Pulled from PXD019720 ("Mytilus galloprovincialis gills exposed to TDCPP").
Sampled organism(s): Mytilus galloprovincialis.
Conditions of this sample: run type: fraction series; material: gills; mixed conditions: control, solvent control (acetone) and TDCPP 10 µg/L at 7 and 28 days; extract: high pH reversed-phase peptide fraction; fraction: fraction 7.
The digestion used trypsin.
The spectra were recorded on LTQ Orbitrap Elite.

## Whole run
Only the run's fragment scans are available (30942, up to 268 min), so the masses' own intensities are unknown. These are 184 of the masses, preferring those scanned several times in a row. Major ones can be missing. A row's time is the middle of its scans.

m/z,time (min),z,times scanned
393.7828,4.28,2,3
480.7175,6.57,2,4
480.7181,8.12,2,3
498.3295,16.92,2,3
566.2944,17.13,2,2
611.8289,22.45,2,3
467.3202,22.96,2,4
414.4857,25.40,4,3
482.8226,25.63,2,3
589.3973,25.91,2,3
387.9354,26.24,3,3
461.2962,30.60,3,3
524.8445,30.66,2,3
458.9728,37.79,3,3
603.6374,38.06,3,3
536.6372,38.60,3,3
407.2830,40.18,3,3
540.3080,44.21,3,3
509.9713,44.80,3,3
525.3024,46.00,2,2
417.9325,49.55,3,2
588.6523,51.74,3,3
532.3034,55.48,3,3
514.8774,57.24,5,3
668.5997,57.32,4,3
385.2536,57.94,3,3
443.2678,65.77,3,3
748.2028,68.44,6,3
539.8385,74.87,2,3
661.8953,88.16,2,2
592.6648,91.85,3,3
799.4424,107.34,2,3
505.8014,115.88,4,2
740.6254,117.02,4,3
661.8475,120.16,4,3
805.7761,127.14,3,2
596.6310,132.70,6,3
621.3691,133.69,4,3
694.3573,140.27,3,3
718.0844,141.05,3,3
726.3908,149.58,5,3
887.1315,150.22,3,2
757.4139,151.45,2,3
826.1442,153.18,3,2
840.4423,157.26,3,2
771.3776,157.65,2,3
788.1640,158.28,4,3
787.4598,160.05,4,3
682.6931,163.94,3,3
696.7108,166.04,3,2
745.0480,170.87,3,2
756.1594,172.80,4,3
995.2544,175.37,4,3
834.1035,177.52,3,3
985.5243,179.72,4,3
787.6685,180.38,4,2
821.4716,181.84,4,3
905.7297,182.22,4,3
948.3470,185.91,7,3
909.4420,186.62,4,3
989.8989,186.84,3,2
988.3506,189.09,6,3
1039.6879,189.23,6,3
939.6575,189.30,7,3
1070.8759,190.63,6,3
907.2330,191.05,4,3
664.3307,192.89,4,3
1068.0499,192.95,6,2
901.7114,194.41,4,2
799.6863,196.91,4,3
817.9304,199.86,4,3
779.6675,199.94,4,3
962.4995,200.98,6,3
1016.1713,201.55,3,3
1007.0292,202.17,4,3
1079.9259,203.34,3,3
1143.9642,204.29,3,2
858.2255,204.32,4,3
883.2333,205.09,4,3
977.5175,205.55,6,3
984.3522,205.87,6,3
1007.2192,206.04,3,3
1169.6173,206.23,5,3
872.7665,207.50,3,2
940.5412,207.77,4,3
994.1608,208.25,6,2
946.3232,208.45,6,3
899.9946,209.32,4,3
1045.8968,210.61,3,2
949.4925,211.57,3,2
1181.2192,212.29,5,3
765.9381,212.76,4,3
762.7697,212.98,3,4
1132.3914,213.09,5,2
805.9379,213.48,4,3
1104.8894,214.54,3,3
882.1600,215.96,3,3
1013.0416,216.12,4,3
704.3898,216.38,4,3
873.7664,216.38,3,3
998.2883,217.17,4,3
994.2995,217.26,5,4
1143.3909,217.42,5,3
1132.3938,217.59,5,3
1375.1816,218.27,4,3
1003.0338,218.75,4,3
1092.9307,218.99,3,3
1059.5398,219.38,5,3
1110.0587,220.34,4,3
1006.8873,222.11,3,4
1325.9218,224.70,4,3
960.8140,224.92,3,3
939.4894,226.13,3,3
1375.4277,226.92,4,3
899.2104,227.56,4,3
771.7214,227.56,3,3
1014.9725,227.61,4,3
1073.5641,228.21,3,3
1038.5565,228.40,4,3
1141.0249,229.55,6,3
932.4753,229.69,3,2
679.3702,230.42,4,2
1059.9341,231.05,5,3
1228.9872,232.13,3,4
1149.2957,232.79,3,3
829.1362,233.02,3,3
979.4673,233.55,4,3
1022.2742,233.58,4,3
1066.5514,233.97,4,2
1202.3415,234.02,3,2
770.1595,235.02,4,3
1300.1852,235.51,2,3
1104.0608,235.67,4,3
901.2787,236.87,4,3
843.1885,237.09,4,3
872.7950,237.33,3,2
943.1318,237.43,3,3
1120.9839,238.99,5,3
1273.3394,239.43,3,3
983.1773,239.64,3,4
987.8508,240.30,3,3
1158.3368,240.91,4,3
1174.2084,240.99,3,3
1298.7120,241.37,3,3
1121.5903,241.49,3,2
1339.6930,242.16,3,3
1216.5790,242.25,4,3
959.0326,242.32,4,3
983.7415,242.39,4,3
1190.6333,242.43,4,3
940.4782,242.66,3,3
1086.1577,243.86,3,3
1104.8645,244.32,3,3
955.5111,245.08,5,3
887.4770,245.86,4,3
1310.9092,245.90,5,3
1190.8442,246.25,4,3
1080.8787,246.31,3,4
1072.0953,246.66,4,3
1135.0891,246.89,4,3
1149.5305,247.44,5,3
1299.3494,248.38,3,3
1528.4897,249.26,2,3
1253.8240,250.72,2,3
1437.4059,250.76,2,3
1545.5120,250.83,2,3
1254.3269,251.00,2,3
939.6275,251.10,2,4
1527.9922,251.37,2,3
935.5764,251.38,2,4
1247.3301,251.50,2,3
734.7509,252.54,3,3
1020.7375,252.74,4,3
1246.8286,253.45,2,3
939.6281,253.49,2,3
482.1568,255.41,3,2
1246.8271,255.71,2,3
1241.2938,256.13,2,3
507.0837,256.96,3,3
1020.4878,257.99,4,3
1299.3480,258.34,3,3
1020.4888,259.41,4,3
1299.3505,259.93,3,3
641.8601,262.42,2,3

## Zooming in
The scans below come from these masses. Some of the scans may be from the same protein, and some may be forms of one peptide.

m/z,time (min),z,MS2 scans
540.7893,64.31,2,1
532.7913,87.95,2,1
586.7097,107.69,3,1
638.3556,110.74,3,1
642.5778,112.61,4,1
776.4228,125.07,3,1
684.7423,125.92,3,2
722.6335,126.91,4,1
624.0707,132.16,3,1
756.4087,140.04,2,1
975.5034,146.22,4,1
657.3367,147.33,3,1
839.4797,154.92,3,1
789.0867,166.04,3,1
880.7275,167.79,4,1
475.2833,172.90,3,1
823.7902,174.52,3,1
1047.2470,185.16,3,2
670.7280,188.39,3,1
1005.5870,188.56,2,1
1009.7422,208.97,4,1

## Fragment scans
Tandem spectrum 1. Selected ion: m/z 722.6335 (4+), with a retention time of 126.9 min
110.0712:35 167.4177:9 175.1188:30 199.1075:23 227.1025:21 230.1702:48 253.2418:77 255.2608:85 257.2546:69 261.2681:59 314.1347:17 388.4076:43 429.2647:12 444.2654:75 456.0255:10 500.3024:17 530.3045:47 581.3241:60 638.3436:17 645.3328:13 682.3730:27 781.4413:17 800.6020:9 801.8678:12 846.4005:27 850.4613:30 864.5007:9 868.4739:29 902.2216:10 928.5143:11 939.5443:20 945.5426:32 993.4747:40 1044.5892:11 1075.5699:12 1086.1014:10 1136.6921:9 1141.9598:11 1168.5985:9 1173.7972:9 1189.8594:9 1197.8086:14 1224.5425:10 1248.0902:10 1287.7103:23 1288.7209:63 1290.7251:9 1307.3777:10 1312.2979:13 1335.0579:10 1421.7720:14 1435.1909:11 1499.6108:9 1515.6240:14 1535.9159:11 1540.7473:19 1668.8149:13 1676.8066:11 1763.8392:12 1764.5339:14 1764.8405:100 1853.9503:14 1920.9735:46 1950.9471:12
Top hit: [TMT6plex]-VDHTVSVPESWAK[TMT6plex]FSNDNIQR
Probability: 0.99
Protein: Tektin (MGAL_10B026084, A0A8B6GHQ1)
Peak identities:
175.1188: y1 +R
530.3045: y4 +NIQ
645.3328: y5 +D
846.4005: y7 +SN
993.4747: y8 +F
1421.7720: y10 +AK[TMT6plex]
1920.9735: y14
444.2654: b2 +[TMT6plex]-VD
581.3241: b3 +H
682.3730: b4 +T
781.4413: b5 +V
868.4739: b6 +S
850.4613: b6-H2O
314.1347: internal PES
928.5143: internal PESWAK[TMT6plex]
110.0712: imm. H
230.1702: intact tag

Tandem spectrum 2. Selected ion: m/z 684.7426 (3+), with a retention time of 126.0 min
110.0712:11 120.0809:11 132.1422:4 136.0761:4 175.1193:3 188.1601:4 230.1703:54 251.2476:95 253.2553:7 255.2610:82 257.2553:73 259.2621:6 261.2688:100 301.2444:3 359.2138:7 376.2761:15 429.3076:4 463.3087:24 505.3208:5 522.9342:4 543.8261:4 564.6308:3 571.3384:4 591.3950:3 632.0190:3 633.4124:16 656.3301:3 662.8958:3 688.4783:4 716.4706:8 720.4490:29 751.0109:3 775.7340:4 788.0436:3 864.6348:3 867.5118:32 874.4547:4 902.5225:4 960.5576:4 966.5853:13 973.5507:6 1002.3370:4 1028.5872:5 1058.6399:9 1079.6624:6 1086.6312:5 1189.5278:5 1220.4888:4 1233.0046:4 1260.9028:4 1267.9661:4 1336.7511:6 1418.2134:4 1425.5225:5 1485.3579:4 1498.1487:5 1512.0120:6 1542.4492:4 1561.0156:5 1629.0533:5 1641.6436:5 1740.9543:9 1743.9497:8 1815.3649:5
Top hit: [TMT6plex]-EK[TMT6plex]PC[Carbamidomethyl]IVFSGISK[TMT6plex]
Probability: 0.99
Protein: Xanthine dehydrogenase/oxidase (MGAL_10B071806, A0A8B6E8Z4)
Peak identities:
376.2761: y1 +K[TMT6plex]
463.3087: y2 +S
633.4124: y4 +GI
720.4490: y5 +S
867.5118: y6 +F
966.5853: y7 +V
1079.6624: y8 +I
1336.7511: y10 +PC[Carbamidomethyl]
359.2138: b1 +[TMT6plex]-E
716.4706: b2 +K[TMT6plex]
973.5507: b4 +PC[Carbamidomethyl]
1086.6312: b5 +I
543.8261: b5++
688.4783: a2
1058.6399: a5
120.0809: imm. F
230.1703: intact tag

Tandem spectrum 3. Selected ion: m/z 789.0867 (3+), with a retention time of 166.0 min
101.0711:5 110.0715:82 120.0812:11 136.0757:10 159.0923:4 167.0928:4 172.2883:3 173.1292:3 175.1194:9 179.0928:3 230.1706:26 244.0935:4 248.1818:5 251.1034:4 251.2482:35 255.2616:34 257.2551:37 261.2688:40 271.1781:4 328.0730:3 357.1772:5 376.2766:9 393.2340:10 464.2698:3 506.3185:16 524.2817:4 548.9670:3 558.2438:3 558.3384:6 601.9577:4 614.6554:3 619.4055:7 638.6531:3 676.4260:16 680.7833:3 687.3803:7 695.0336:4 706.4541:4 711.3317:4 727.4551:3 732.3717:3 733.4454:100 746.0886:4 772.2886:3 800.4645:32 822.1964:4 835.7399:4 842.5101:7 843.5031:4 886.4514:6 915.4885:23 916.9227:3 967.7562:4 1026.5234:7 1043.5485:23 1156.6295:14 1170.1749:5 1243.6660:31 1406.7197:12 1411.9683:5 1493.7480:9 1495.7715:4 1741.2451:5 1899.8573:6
Top hit: [TMT6plex]-YIIGGHSYSLQDIENGVLR selected as M+2
Probability: 0.90
Protein: DEP domain-containing protein (MGAL_10B033962, A0A8B6E0F9)
Peak identities:
175.1194: y1 +R
558.3384: y5
687.3803: y6 +E
800.4645: y7 +I
915.4885: y8 +D
1043.5485: y9 +Q
1156.6295: y10 +L
1243.6660: y11 +S
1406.7197: y12 +Y
393.2340: b1 +[TMT6plex]-Y
506.3185: b2 +I
619.4055: b3 +I
676.4260: b4 +G
733.4454: b5 +G
271.1781: y2-NH3
1026.5234: y9-NH3
244.0935: internal QD
251.1034: internal SY
357.1772: internal LQD
101.0711: imm. Q
110.0715: imm. H
136.0757: imm. Y
230.1706: intact tag

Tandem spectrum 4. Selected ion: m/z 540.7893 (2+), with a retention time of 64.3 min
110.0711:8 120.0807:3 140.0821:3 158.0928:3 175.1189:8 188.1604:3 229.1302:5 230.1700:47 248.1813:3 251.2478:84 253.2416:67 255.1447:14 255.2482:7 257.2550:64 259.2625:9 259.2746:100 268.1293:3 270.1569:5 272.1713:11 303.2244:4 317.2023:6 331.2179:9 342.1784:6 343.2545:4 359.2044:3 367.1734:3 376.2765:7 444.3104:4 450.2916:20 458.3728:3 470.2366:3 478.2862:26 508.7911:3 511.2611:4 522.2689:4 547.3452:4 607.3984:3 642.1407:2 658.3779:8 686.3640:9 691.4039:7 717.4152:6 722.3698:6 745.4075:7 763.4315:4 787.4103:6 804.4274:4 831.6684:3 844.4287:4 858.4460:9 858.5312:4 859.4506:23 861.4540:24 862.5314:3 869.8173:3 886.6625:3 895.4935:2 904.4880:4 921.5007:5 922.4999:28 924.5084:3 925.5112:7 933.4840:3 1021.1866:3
Top hit: [TMT6plex]-TFPM[Oxidation]SPR
Probability: 0.98
Protein: Tektin (MGAL_10B026084, A0A8B6GHQ1)
Peak identities:
175.1189: y1 +R
272.1713: y2 +P
359.2044: y3 +S
331.2179: b1 +[TMT6plex]-T
478.2862: b2 +F
722.3698: b4 +PM[Oxidation]
158.0928: y1-NH3
255.1447: y2-NH3
342.1784: y3-NH3
686.3640: y6-CH4SO
367.1734: y6-NH3++
658.3779: b4-CH4SO
745.4075: b5-CH4SO
303.2244: a1
450.2916: a2
547.3452: a3
508.7911: p-CH4SO++
120.0807: imm. F
230.1700: intact tag

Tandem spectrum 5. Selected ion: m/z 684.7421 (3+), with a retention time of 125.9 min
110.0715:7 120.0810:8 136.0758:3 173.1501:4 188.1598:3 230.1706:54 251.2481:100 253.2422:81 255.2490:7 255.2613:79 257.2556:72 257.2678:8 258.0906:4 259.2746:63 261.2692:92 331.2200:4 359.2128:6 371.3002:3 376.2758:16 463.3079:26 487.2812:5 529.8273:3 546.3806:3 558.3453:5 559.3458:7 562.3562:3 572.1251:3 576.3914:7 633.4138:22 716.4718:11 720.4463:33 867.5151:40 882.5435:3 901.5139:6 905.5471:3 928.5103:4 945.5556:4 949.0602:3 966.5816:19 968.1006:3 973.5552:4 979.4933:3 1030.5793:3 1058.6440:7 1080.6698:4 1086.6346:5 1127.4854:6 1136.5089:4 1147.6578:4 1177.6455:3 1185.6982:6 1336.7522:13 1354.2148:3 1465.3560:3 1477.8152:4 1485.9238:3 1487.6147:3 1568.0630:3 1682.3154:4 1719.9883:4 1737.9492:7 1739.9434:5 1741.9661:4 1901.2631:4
Same precursor as scan 2 and at about the same time. Shared peaks include scan 2's b5, y1, y2, y4, y5, y6, y7 and y10.
Top hit: [TMT6plex]-EK[TMT6plex]PC[Carbamidomethyl]IVFSGISK[TMT6plex]
Probability: 0.99
Protein: Xanthine dehydrogenase/oxidase (MGAL_10B071806, A0A8B6E8Z4)
Peak identities:
376.2758: y1 +K[TMT6plex]
463.3079: y2 +S
576.3914: y3 +I
633.4138: y4 +G
720.4463: y5 +S
867.5151: y6 +F
966.5816: y7 +V
1336.7522: y10 +PC[Carbamidomethyl]I
359.2128: b1 +[TMT6plex]-E
716.4718: b2 +K[TMT6plex]
973.5552: b4 +PC[Carbamidomethyl]
487.2812: b4++
1086.6346: b5 +I
1185.6982: b6 +V
331.2200: a1
945.5556: a4
1058.6440: a5
120.0810: imm. F
230.1706: intact tag

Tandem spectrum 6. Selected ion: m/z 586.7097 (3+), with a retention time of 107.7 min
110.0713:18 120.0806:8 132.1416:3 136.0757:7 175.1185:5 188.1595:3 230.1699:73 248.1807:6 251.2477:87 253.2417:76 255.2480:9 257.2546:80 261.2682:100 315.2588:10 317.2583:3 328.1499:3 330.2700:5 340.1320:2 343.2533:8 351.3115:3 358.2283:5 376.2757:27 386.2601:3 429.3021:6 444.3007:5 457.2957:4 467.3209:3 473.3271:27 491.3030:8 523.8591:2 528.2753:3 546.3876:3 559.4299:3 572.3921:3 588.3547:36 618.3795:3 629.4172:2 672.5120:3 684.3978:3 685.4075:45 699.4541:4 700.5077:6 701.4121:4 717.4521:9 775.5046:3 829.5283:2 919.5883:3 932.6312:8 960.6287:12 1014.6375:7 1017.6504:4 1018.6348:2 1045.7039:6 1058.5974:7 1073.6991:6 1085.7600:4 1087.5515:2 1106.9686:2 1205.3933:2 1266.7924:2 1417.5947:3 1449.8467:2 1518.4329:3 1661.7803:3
Top hit: [TMT6plex]-IK[TMT6plex]PYLPPDK[TMT6plex]
Probability: 0.99
Protein: Ubiquitin-like-conjugating enzyme ATG3 (MGAL_10B008889, A0A8B6HFH4)
Peak identities:
376.2757: y1 +K[TMT6plex]
491.3030: y2 +D
588.3547: y3 +P
685.4075: y4 +P
1058.5974: y7 +PYL
343.2533: b1 +[TMT6plex]-I
700.5077: b2 +K[TMT6plex]
960.6287: b4 +PY
1073.6991: b5 +L
315.2588: a1
672.5120: a2
932.6312: a4
618.3795: internal K[TMT6plex]PY
136.0757: imm. Y
230.1699: intact tag

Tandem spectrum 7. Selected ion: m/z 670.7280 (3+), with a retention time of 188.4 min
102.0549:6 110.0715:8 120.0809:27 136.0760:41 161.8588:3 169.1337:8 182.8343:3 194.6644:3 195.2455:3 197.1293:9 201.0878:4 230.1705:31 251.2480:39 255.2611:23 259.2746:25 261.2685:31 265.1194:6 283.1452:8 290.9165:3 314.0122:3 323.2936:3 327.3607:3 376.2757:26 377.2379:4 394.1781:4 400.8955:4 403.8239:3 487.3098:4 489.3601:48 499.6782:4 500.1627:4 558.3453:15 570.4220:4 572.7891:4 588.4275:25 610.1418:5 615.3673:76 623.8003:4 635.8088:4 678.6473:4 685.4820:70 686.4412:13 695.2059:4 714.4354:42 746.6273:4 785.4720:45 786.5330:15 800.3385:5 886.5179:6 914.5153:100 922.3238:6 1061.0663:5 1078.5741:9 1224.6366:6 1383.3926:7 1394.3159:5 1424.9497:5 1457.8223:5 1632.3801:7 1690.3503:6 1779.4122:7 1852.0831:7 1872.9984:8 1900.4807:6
Top hit: [TMT6plex]-GSALGVAEYFTPVLK[TMT6plex]
Probability: 0.99
Protein: Ubiquitin-like-conjugating enzyme ATG3 (MGAL_10B008889, A0A8B6HFH4)
Peak identities:
376.2757: y1 +K[TMT6plex]
489.3601: y2 +L
588.4275: y3 +V
685.4820: y4 +P
786.5330: y5 +T
558.3453: b4
615.3673: b5 +G
714.4354: b6 +V
785.4720: b7 +A
914.5153: b8 +E
1224.6366: b10 +YF
570.4220: y3-H2O
686.4412: a6
886.5179: a8
169.1337: internal PV-CO
197.1293: internal PV
201.0878: internal AE
102.0549: imm. E
120.0809: imm. F
136.0760: imm. Y
230.1705: intact tag

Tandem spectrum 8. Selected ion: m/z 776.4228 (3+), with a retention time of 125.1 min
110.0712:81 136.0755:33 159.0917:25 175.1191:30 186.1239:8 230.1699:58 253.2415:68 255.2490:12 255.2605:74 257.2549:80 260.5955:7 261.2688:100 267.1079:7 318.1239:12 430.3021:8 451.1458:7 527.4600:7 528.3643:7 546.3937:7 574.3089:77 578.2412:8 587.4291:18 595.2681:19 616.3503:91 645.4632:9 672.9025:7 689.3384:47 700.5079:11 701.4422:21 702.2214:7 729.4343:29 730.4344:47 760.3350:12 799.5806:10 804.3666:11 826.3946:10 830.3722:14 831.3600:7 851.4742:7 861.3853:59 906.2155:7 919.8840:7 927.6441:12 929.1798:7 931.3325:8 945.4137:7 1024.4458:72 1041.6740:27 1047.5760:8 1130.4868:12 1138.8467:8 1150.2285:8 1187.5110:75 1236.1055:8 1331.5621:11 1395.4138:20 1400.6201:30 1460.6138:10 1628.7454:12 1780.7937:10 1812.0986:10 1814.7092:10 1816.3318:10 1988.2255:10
Top hit: [TMT6plex]-K[TMT6plex]IVQNVYYGDDWNVR
Probability: 0.99
Protein: Protein sleepless (MGAL_10B075248, A0A8B6EIQ6)
Peak identities:
175.1191: y1 +R
574.3089: y4 +WNV
689.3384: y5 +D
804.3666: y6 +D
861.3853: y7 +G
1024.4458: y8 +Y
1187.5110: y9 +Y
1400.6201: y11 +NV
587.4291: b1 +[TMT6plex]-K[TMT6plex]
700.5079: b2 +I
799.5806: b3 +V
927.6441: b4 +Q
1041.6740: b5 +N
451.1458: internal YGDD
136.0755: imm. Y
159.0917: imm. W
230.1699: intact tag

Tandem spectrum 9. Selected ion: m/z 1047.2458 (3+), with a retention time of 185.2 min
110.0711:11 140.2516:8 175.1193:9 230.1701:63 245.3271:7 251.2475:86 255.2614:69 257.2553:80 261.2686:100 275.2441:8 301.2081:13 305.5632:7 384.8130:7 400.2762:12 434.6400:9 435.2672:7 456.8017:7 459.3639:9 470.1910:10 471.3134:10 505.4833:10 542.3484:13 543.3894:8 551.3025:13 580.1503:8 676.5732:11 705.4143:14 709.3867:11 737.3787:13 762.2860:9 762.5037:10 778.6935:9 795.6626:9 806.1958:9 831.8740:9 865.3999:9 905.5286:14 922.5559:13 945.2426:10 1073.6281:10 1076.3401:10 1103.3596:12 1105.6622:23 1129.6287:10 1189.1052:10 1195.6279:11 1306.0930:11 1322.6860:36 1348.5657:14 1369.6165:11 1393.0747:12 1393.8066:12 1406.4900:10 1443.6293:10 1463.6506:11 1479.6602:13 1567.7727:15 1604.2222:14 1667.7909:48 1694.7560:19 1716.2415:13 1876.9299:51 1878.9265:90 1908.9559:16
Top hit: [TMT6plex]-GLAAYSLK[TMT6plex]PITEDQAQIMSNYVLR
Probability: 0.90
Protein: VWFA domain-containing protein (MGAL_10B022717, A0A8B6CQI1)
Peak identities:
175.1193: y1 +R
1322.6860: y11
1667.7909: y14 +TED
400.2762: b2 +[TMT6plex]-GL
471.3134: b3 +A
542.3484: b4 +A
705.4143: b5 +Y
905.5286: b7 +SL
1129.6287: b17++
230.1701: intact tag

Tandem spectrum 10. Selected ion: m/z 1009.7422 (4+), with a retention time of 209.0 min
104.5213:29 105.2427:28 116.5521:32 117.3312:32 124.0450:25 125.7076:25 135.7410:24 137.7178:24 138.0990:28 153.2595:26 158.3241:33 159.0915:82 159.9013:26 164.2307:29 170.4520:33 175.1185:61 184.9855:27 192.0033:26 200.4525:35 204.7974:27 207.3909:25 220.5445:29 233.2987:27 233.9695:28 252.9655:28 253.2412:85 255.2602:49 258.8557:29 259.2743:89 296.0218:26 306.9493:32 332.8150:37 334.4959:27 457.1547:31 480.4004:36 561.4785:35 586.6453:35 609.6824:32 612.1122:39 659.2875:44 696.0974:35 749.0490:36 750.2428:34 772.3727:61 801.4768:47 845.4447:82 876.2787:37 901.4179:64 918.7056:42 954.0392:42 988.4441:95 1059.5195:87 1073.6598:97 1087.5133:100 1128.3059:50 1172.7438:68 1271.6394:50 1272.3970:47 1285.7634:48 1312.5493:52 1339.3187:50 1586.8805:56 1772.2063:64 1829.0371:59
Top hit: QMRNEIESVLNSC[Carbamidomethyl]ANEMWQEWNNVNVNLTK[TMT6plex]R
Probability: 0.90
Protein: Tektin (MGAL_10B026084, A0A8B6GHQ1)
Peak identities:
175.1185: y1 +R
1073.6598: y7
1172.7438: y8 +V
1586.8805: y11 +WNN
659.2875: b5
772.3727: b6 +I
901.4179: b7 +E
988.4441: b8 +S
1087.5133: b9 +V
1059.5195: a9
159.0915: imm. W

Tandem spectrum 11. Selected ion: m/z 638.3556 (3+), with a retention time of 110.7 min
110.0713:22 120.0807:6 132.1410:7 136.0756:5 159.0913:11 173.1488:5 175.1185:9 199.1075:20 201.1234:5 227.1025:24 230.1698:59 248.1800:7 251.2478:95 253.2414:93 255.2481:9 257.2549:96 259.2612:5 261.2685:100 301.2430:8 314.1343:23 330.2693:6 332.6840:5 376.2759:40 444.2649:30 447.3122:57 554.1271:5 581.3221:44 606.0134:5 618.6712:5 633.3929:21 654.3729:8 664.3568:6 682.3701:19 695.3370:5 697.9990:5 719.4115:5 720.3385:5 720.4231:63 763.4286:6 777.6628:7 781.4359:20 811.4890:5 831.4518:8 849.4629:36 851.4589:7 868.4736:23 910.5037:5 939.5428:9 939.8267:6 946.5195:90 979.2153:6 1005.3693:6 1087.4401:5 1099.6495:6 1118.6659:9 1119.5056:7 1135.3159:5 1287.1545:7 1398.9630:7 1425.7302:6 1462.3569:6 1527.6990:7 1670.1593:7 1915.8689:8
Against scan 1, the neutral mass is about 974.46 Da lighter. Recurring here: scan 1's b2, b3, b4, b5 and b6. Moved by the same mass: scan 1's y10 to 447.3122 (y2 here), y14 to 946.5195 (y6 here).
Top hit: [TMT6plex]-VDHTVSVPESWAK[TMT6plex]
Probability: 0.99
Protein: Tektin (MGAL_10B026084, A0A8B6GHQ1)
Peak identities:
376.2759: y1 +K[TMT6plex]
447.3122: y2 +A
633.3929: y3 +W
720.4231: y4 +S
849.4629: y5 +E
946.5195: y6 +P
444.2649: b2 +[TMT6plex]-VD
581.3221: b3 +H
682.3701: b4 +T
781.4359: b5 +V
868.4736: b6 +S
831.4518: y5-H2O
664.3568: b4-H2O
332.6840: b4-H2O++
763.4286: b5-H2O
301.2430: a1
654.3729: a4
199.1075: internal PE-CO
201.1234: internal TV
227.1025: internal PE
314.1343: internal PES
110.0713: imm. H
159.0913: imm. W
230.1698: intact tag

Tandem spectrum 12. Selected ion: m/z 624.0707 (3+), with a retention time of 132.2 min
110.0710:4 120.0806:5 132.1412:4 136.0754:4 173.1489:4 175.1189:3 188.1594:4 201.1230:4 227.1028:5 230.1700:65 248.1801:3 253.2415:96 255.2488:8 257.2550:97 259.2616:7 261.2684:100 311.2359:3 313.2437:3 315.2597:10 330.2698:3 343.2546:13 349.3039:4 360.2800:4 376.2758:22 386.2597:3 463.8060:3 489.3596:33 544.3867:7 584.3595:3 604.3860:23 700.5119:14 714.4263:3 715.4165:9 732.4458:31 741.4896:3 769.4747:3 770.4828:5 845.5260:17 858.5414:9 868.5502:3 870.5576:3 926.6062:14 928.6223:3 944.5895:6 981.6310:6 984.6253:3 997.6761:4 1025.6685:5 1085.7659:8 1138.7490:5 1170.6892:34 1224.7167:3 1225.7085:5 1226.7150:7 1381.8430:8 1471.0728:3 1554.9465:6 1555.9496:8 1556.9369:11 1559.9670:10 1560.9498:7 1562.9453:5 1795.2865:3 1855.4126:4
Top hit: [TMT6plex]-LK[TMT6plex]PEVLQDLK[TMT6plex]
Probability: 0.99
Protein: Neurocalcin delta (MGAL_10B003056, A0A8B6CWR8)
Peak identities:
376.2758: y1 +K[TMT6plex]
489.3596: y2 +L
604.3860: y3 +D
732.4458: y4 +Q
845.5260: y5 +L
944.5895: y6 +V
1170.6892: y8 +PE
343.2546: b1 +[TMT6plex]-L
700.5119: b2 +K[TMT6plex]
926.6062: b4 +PE
463.8060: b4++
1025.6685: b5 +V
1138.7490: b6 +L
1381.8430: b8 +QD
714.4263: y4-H2O
715.4165: y4-NH3
315.2597: a1
997.6761: a5
584.3595: internal K[TMT6plex]PE
230.1700: intact tag

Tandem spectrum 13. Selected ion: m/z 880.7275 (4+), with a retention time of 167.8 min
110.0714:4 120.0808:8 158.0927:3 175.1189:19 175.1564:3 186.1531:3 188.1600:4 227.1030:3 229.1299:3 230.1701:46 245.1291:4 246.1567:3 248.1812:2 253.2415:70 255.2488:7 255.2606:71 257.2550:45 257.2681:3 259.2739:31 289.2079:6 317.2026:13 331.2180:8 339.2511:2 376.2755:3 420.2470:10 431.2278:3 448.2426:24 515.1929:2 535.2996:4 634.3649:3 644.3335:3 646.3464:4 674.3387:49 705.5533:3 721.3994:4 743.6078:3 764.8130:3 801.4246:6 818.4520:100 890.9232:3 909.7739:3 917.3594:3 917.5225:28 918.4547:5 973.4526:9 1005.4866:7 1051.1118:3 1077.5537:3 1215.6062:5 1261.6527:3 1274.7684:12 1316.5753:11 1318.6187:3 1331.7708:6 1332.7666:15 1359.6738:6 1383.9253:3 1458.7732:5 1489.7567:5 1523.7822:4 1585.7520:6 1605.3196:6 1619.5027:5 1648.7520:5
Top hit: [TMT6plex]-SMPEPFSARNQLSELDNVK[TMT6plex]VPSVFAAAR selected as M+1
Probability: 0.90
Protein: Tektin (MGAL_10B026084, A0A8B6GHQ1)
Peak identities:
175.1189: y1 +R
246.1567: y2 +A
535.2996: y5 +FAA
634.3649: y6 +V
721.3994: y7 +S
818.4520: y8 +P
917.5225: y9 +V
1274.7684: y10 +K[TMT6plex]
317.2026: b1 +[TMT6plex]-S
448.2426: b2 +M
674.3387: b4 +PE
918.4547: b6 +PF
1005.4866: b7 +S
158.0927: y1-NH3
229.1299: y2-NH3
801.4246: y8-NH3
1215.6062: b9-NH3
289.2079: a1
420.2470: a2
646.3464: a4
227.1030: internal PE
245.1291: internal PF
431.2278: internal PSVF
120.0808: imm. F
230.1701: intact tag

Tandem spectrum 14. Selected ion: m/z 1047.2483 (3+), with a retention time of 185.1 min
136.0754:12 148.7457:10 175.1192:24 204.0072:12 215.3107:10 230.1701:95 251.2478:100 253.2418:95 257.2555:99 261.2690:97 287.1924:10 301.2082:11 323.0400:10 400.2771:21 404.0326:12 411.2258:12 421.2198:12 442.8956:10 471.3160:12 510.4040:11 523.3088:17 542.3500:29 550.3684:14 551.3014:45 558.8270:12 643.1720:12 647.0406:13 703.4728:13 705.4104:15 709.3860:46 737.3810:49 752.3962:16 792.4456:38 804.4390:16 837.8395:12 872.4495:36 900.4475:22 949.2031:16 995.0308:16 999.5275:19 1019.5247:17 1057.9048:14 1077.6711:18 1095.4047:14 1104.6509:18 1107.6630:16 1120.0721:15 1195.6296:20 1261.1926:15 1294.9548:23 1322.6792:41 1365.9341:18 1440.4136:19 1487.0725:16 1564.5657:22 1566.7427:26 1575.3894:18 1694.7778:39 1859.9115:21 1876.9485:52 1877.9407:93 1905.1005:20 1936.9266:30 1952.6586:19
Same precursor as scan 9 and at about the same time. Recurring here: that scan's b2, b3, b4, b5, y1 and y11.
Top hit: [TMT6plex]-GLAAYSLK[TMT6plex]PITEDQAQIMSNYVLR
Probability: 0.90
Protein: VWFA domain-containing protein (MGAL_10B022717, A0A8B6CQI1)
Peak identities:
175.1192: y1 +R
1322.6792: y11
1566.7427: y13 +ED
1877.9407: y16 +PIT
287.1924: b1 +[TMT6plex]-G
400.2771: b2 +L
471.3160: b3 +A
542.3500: b4 +A
705.4104: b5 +Y
792.4456: b6 +S
1859.9115: y16-H2O
136.0754: imm. Y
230.1701: intact tag

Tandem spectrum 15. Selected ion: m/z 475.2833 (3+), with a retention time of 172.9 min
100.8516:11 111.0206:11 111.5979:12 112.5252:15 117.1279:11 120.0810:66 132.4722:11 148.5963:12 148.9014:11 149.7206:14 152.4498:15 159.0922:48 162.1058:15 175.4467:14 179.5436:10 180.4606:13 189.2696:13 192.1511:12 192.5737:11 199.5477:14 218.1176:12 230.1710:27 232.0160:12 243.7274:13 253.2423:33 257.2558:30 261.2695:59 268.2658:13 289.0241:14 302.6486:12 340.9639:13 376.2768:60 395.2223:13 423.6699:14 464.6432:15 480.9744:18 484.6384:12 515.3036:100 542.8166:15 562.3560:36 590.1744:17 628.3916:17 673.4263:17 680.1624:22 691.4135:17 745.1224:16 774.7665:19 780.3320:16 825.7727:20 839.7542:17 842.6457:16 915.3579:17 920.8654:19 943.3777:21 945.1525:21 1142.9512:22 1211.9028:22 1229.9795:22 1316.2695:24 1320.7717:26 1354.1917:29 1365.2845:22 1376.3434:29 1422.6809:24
Top hit: [TMT6plex]-IGDISFWK[TMT6plex]
Probability: 0.95
Protein: Tektin (MGAL_10B026084, A0A8B6GHQ1)
Peak identities:
376.2768: y1 +K[TMT6plex]
562.3560: y2 +W
515.3036: b3 +[TMT6plex]-IGD
628.3916: b4 +I
691.4135: y3-H2O
120.0810: imm. F
159.0922: imm. W
230.1710: intact tag

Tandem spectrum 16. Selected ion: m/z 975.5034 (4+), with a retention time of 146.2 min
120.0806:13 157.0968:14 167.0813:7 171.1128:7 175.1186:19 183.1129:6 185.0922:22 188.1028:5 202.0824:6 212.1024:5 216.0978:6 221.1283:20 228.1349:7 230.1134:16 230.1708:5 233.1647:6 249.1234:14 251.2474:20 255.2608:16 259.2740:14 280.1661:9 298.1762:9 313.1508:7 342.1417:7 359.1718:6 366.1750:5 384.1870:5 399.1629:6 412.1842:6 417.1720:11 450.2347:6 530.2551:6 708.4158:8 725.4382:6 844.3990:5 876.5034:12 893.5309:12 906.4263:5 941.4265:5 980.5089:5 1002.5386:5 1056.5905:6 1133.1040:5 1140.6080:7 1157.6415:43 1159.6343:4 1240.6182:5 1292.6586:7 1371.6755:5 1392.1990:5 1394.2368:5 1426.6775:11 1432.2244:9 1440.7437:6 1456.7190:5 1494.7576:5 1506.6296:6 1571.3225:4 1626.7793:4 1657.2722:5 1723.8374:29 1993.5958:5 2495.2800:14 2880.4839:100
Top hit: LGGSNTQTFLPSISTMQASYK[TMT6plex]ANDTYPAPSPLRR
Probability: 0.90
Protein: Tektin (MGAL_10B026084, A0A8B6GHQ1)
Peak identities:
175.1186: y1 +R
725.4382: y6
893.5309: y8 +PA
1056.5905: y9 +Y
1157.6415: y10 +T
2880.4839: y24
1440.7437: y24++
171.1128: b2 +LG
228.1349: b3 +G
530.2551: b6 +SNT
906.4263: b9 +QTF
1371.6755: b24++
708.4158: y6-NH3
876.5034: y8-NH3
1140.6080: y10-NH3
1432.2244: y24-NH3++
412.1842: b5-NH3
2495.2800: b22-H2O
157.0968: internal PS-CO
167.0813: internal PS-H2O
185.0922: internal PS
188.1028: internal NT-CO
202.0824: internal SN
212.1024: internal TQ-H2O
216.0978: internal NT
221.1283: internal TF-CO
230.1134: internal TQ
249.1234: internal TF
280.1661: internal LPS-H2O
298.1762: internal LPS
450.2347: internal PAPSP
120.0806: imm. F
230.1708: intact tag

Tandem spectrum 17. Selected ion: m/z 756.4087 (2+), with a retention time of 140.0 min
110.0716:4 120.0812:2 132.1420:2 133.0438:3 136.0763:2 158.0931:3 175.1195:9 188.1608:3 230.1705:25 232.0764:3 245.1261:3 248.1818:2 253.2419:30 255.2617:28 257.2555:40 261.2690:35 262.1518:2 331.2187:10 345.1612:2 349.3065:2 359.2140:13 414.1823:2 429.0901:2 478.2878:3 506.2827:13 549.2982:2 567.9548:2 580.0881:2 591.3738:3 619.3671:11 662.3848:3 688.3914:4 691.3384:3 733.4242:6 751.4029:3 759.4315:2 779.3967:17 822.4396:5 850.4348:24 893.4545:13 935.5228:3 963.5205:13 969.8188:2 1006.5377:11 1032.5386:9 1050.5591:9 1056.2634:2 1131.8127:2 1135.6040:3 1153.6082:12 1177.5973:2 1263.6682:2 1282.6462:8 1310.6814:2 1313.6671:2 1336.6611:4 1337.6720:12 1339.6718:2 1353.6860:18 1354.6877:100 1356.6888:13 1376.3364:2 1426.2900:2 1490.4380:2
Top hit: [TMT6plex]-EFIC[Carbamidomethyl]ALSVTSR
Probability: 0.99
Protein: Neurocalcin delta (MGAL_10B003056, A0A8B6CWR8)
Peak identities:
175.1195: y1 +R
262.1518: y2 +S
549.2982: y5 +SVT
662.3848: y6 +L
733.4242: y7 +A
893.4545: y8 +C[Carbamidomethyl]
1006.5377: y9 +I
1153.6082: y10 +F
359.2140: b1 +[TMT6plex]-E
506.2827: b2 +F
619.3671: b3 +I
779.3967: b4 +C[Carbamidomethyl]
850.4348: b5 +A
963.5205: b6 +L
1050.5591: b7 +S
158.0931: y1-NH3
245.1261: y2-NH3
1135.6040: y10-H2O
1032.5386: b7-H2O
331.2187: a1
478.2878: a2
591.3738: a3
751.4029: a4
822.4396: a5
935.5228: a6
345.1612: internal IC[Carbamidomethyl]A
120.0812: imm. F
133.0438: imm. C(cam)
230.1705: intact tag

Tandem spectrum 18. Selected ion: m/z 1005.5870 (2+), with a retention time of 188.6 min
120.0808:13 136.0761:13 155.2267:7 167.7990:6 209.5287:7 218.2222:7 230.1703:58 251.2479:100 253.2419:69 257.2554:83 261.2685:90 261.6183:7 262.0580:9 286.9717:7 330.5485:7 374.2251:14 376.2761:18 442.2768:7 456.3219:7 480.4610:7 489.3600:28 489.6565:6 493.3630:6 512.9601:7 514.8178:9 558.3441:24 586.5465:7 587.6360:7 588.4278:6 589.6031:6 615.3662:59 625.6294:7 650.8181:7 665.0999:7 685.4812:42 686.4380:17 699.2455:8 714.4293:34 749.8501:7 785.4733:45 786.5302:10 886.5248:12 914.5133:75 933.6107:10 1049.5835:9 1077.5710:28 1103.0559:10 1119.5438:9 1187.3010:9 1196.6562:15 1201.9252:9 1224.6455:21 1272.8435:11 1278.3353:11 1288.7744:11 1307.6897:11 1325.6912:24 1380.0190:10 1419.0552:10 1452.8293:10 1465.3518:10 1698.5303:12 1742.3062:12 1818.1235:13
The same neutral mass as scan 7, in a different charge state and at about the same time. Shared peaks include scan 7's b7, b8, b10, y1, y2, y3, y4 and y5.
Top hit: [TMT6plex]-GSALGVAEYFTPVLK[TMT6plex]
Probability: 0.99
Protein: Ubiquitin-like-conjugating enzyme ATG3 (MGAL_10B008889, A0A8B6HFH4)
Peak identities:
376.2761: y1 +K[TMT6plex]
489.3600: y2 +L
588.4278: y3 +V
685.4812: y4 +P
786.5302: y5 +T
1452.8293: y11
374.2251: b2 +[TMT6plex]-GS
558.3441: b4 +AL
615.3662: b5 +G
714.4293: b6 +V
785.4733: b7 +A
914.5133: b8 +E
1077.5710: b9 +Y
1224.6455: b10 +F
1325.6912: b11 +T
1307.6897: b11-H2O
686.4380: a6
886.5248: a8
1049.5835: a9
1196.6562: a10
120.0808: imm. F
136.0761: imm. Y
230.1703: intact tag

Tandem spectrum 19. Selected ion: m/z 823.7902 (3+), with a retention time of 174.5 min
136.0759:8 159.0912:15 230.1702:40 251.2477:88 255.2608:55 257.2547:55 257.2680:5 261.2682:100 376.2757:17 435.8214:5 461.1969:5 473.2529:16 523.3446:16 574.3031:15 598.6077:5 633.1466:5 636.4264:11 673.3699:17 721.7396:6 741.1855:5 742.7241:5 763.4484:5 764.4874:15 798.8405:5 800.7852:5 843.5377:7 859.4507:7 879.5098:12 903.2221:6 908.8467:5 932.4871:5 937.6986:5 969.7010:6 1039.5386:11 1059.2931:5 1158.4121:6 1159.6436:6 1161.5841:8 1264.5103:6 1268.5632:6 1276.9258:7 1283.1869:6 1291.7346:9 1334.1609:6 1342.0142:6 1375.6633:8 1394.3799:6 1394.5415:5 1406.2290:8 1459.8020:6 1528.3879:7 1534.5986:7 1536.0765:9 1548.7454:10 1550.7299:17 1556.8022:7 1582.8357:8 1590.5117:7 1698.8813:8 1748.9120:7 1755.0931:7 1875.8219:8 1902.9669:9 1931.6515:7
Top hit: [TMT6plex]-GADTVWYRPTTLDQLFK[TMT6plex]
Probability: 0.99
Protein: Xanthine dehydrogenase/oxidase (MGAL_10B071806, A0A8B6E8Z4)
Peak identities:
376.2757: y1 +K[TMT6plex]
523.3446: y2 +F
636.4264: y3 +L
764.4874: y4 +Q
879.5098: y5 +D
1291.7346: y9
473.2529: b3 +[TMT6plex]-GAD
574.3031: b4 +T
673.3699: b5 +V
859.4507: b6 +W
1161.5841: b8-NH3
136.0759: imm. Y
159.0912: imm. W
230.1702: intact tag

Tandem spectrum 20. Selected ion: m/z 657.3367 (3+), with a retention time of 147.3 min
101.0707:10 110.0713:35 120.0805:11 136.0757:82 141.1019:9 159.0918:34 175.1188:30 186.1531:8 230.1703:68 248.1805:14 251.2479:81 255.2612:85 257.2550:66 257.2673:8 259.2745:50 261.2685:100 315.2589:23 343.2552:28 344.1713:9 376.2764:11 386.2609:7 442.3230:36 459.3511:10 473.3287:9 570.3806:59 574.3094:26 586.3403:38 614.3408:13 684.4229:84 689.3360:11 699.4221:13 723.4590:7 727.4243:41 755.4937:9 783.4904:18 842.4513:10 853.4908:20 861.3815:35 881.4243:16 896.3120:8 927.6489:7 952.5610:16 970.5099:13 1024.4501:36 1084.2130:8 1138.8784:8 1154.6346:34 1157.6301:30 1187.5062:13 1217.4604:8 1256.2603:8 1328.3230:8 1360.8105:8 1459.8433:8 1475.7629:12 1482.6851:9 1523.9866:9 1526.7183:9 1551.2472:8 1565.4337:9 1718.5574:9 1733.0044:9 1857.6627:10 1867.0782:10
Relative to scan 8, the neutral mass is about 357.26 Da lighter. Recurring here: scan 8's y1, y4, y5, y7, y8 and y9. Moved by the same mass: that scan's b2 to 343.2552 (b1 here), b3 to 442.3230 (b2 here), b4 to 570.3806 (b3 here), b5 to 684.4229 (b4 here).
Top hit: [TMT6plex]-IVQNVYYGDDWNVR
Probability: 0.99
Protein: Protein sleepless (MGAL_10B075248, A0A8B6EIQ6)
Peak identities:
175.1188: y1 +R
574.3094: y4 +WNV
689.3360: y5 +D
861.3815: y7 +GD
1024.4501: y8 +Y
1187.5062: y9 +Y
343.2552: b1 +[TMT6plex]-I
442.3230: b2 +V
570.3806: b3 +Q
684.4229: b4 +N
783.4904: b5 +V
315.2589: a1
755.4937: a5
101.0707: imm. Q
136.0757: imm. Y
159.0918: imm. W
230.1703: intact tag

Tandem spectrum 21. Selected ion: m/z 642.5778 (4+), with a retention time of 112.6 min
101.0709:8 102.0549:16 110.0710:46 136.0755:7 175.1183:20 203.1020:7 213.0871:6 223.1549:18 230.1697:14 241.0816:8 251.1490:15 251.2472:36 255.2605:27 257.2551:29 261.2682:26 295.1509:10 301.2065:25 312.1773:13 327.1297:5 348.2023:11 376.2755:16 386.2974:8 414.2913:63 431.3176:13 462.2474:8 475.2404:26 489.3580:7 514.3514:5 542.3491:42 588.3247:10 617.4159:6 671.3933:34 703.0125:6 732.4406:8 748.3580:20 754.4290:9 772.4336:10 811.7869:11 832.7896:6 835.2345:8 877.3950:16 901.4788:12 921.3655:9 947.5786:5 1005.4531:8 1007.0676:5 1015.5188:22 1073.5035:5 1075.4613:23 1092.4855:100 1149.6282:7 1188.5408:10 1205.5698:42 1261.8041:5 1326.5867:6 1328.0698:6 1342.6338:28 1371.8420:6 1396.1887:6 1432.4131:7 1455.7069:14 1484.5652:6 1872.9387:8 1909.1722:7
Top hit: [TMT6plex]-ALQETENPLHISQEC[Carbamidomethyl]LYHR
Probability: 0.99
Protein: Tektin (MGAL_10B026084, A0A8B6GHQ1)
Peak identities:
175.1183: y1 +R
312.1773: y2 +H
475.2404: y3 +Y
588.3247: y4 +L
748.3580: y5 +C[Carbamidomethyl]
877.3950: y6 +E
1005.4531: y7 +Q
1092.4855: y8 +S
1205.5698: y9 +I
1342.6338: y10 +H
1455.7069: y11 +L
301.2065: b1 +[TMT6plex]-A
414.2913: b2 +L
542.3491: b3 +Q
671.3933: b4 +E
772.4336: b5 +T
901.4788: b6 +E
1015.5188: b7 +N
295.1509: y2-NH3
1075.4613: y8-NH3
1188.5408: y9-NH3
754.4290: b5-H2O
386.2974: a2
514.3514: a3
223.1549: internal LH-CO
251.1490: internal LH
348.2023: internal PLH
462.2474: internal NPLH
101.0709: imm. Q
102.0549: imm. E
110.0710: imm. H
136.0755: imm. Y
230.1697: intact tag

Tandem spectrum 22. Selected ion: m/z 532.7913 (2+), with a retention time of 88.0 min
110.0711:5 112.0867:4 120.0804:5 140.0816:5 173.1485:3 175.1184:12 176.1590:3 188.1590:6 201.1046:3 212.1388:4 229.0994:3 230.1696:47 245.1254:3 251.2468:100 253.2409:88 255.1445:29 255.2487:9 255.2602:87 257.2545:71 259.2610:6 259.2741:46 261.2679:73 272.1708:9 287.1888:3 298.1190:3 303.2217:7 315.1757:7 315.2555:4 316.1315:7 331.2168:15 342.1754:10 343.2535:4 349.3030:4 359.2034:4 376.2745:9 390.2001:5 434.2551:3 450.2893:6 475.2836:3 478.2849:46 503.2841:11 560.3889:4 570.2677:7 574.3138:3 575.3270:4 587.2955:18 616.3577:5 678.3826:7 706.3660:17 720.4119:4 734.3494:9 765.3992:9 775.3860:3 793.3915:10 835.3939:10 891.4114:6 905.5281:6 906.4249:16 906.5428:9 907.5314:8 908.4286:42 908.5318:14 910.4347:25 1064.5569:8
Against scan 4, this peptide measures about 16.00 Da lighter. Shared peaks include that scan's b1, b2, y1, y2 and y3.
Top hit: [TMT6plex]-TFPMSPR
Probability: 0.95
Protein: Tektin (MGAL_10B026084, A0A8B6GHQ1)
Peak identities:
175.1184: y1 +R
272.1708: y2 +P
359.2034: y3 +S
587.2955: y5 +PM
331.2168: b1 +[TMT6plex]-T
478.2849: b2 +F
255.1445: y2-NH3
342.1754: y3-NH3
570.2677: y5-NH3
303.2217: a1
450.2893: a2
112.0867: imm. R-NH3
120.0804: imm. F
230.1696: intact tag

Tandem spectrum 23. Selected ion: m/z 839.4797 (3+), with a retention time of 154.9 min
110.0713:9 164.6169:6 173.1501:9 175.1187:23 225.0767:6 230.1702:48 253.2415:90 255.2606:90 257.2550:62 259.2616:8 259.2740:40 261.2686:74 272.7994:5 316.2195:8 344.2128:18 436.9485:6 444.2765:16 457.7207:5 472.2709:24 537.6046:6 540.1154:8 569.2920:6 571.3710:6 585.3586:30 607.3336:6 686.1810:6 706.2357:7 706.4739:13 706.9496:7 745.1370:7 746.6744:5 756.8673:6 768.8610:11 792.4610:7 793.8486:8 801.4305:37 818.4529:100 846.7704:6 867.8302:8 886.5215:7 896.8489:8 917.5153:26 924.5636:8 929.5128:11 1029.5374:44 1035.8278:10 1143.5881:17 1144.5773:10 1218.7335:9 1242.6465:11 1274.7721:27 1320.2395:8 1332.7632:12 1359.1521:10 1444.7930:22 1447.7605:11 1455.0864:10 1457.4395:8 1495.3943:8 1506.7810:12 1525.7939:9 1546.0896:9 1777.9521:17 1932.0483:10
Top hit: [TMT6plex]-NQLSELDNVK[TMT6plex]VPSVFAAAR
Probability: 0.99
Protein: Tektin (MGAL_10B026084, A0A8B6GHQ1)
Peak identities:
175.1187: y1 +R
818.4529: y8
917.5153: y9 +V
1274.7721: y10 +K[TMT6plex]
1932.0483: y16
344.2128: b1 +[TMT6plex]-N
472.2709: b2 +Q
585.3586: b3 +L
801.4305: b5 +SE
1029.5374: b7 +LD
1143.5881: b8 +N
1242.6465: b9 +V
316.2195: a1
444.2765: a2
230.1702: intact tag

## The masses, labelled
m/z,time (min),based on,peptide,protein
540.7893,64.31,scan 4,[TMT6plex]-TFPM[Oxidation]SPR,Tektin (A0A8B6GHQ1)
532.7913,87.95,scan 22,[TMT6plex]-TFPMSPR,Tektin (A0A8B6GHQ1)
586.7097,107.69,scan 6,[TMT6plex]-IK[TMT6plex]PYLPPDK[TMT6plex],Ubiquitin-like-conjugating enzyme ATG3 (A0A8B6HFH4)
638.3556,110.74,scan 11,[TMT6plex]-VDHTVSVPESWAK[TMT6plex],Tektin (A0A8B6GHQ1)
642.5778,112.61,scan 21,[TMT6plex]-ALQETENPLHISQEC[Carbamidomethyl]LYHR,Tektin (A0A8B6GHQ1)
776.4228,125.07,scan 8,[TMT6plex]-K[TMT6plex]IVQNVYYGDDWNVR,Protein sleepless (A0A8B6EIQ6)
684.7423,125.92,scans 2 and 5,[TMT6plex]-EK[TMT6plex]PC[Carbamidomethyl]IVFSGISK[TMT6plex],Xanthine dehydrogenase/oxidase (A0A8B6E8Z4)
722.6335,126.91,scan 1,[TMT6plex]-VDHTVSVPESWAK[TMT6plex]FSNDNIQR,Tektin (A0A8B6GHQ1)
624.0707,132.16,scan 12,[TMT6plex]-LK[TMT6plex]PEVLQDLK[TMT6plex],Neurocalcin delta (A0A8B6CWR8)
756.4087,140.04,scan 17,[TMT6plex]-EFIC[Carbamidomethyl]ALSVTSR,Neurocalcin delta (A0A8B6CWR8)
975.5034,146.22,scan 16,LGGSNTQTFLPSISTMQASYK[TMT6plex]ANDTYPAPSPLRR,Tektin (A0A8B6GHQ1)
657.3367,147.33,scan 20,[TMT6plex]-IVQNVYYGDDWNVR,Protein sleepless (A0A8B6EIQ6)
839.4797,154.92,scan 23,[TMT6plex]-NQLSELDNVK[TMT6plex]VPSVFAAAR,Tektin (A0A8B6GHQ1)
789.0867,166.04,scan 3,[TMT6plex]-YIIGGHSYSLQDIENGVLR selected as M+2,DEP domain-containing protein (A0A8B6E0F9)
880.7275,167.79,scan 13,[TMT6plex]-SMPEPFSARNQLSELDNVK[TMT6plex]VPSVFAAAR selected as M+1,Tektin (A0A8B6GHQ1)
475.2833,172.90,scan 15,[TMT6plex]-IGDISFWK[TMT6plex],Tektin (A0A8B6GHQ1)
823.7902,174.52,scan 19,[TMT6plex]-GADTVWYRPTTLDQLFK[TMT6plex],Xanthine dehydrogenase/oxidase (A0A8B6E8Z4)
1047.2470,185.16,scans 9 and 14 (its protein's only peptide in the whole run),[TMT6plex]-GLAAYSLK[TMT6plex]PITEDQAQIMSNYVLR,VWFA domain-containing protein (A0A8B6CQI1) (rests on one peptide)
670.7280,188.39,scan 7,[TMT6plex]-GSALGVAEYFTPVLK[TMT6plex],Ubiquitin-like-conjugating enzyme ATG3 (A0A8B6HFH4)
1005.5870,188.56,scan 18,[TMT6plex]-GSALGVAEYFTPVLK[TMT6plex],Ubiquitin-like-conjugating enzyme ATG3 (A0A8B6HFH4)
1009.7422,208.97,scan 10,QMRNEIESVLNSC[Carbamidomethyl]ANEMWQEWNNVNVNLTK[TMT6plex]R,Tektin (A0A8B6GHQ1)

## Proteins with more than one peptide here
- Scans 1, 4, 10, 11, 13, 15, 16, 21, 22 and 23: 9 peptides of Tektin (MGAL_10B026084, A0A8B6GHQ1). These scans cover residues 52-85, 112-139, 202-209, 236-254, 342-362, 372-402 and 531-537 of its 541 residues.
- Scans 2, 5 and 19: 2 peptides of Xanthine dehydrogenase/oxidase (MGAL_10B071806, A0A8B6E8Z4). These scans cover residues 261-277 and 479-490 of its 1321 residues.
- Scans 6, 7 and 18: 2 peptides of Ubiquitin-like-conjugating enzyme ATG3 (MGAL_10B008889, A0A8B6HFH4). These scans cover residues 10-24 and 63-71 of its 315 residues.
- Scans 8 and 20: 2 peptides of Protein sleepless (MGAL_10B075248, A0A8B6EIQ6). These scans cover residues 61-75 of its 139 residues.
- Scans 12 and 17: 2 peptides of Neurocalcin delta (MGAL_10B003056, A0A8B6CWR8). These scans cover residues 8-17 and 84-94 of its 191 residues.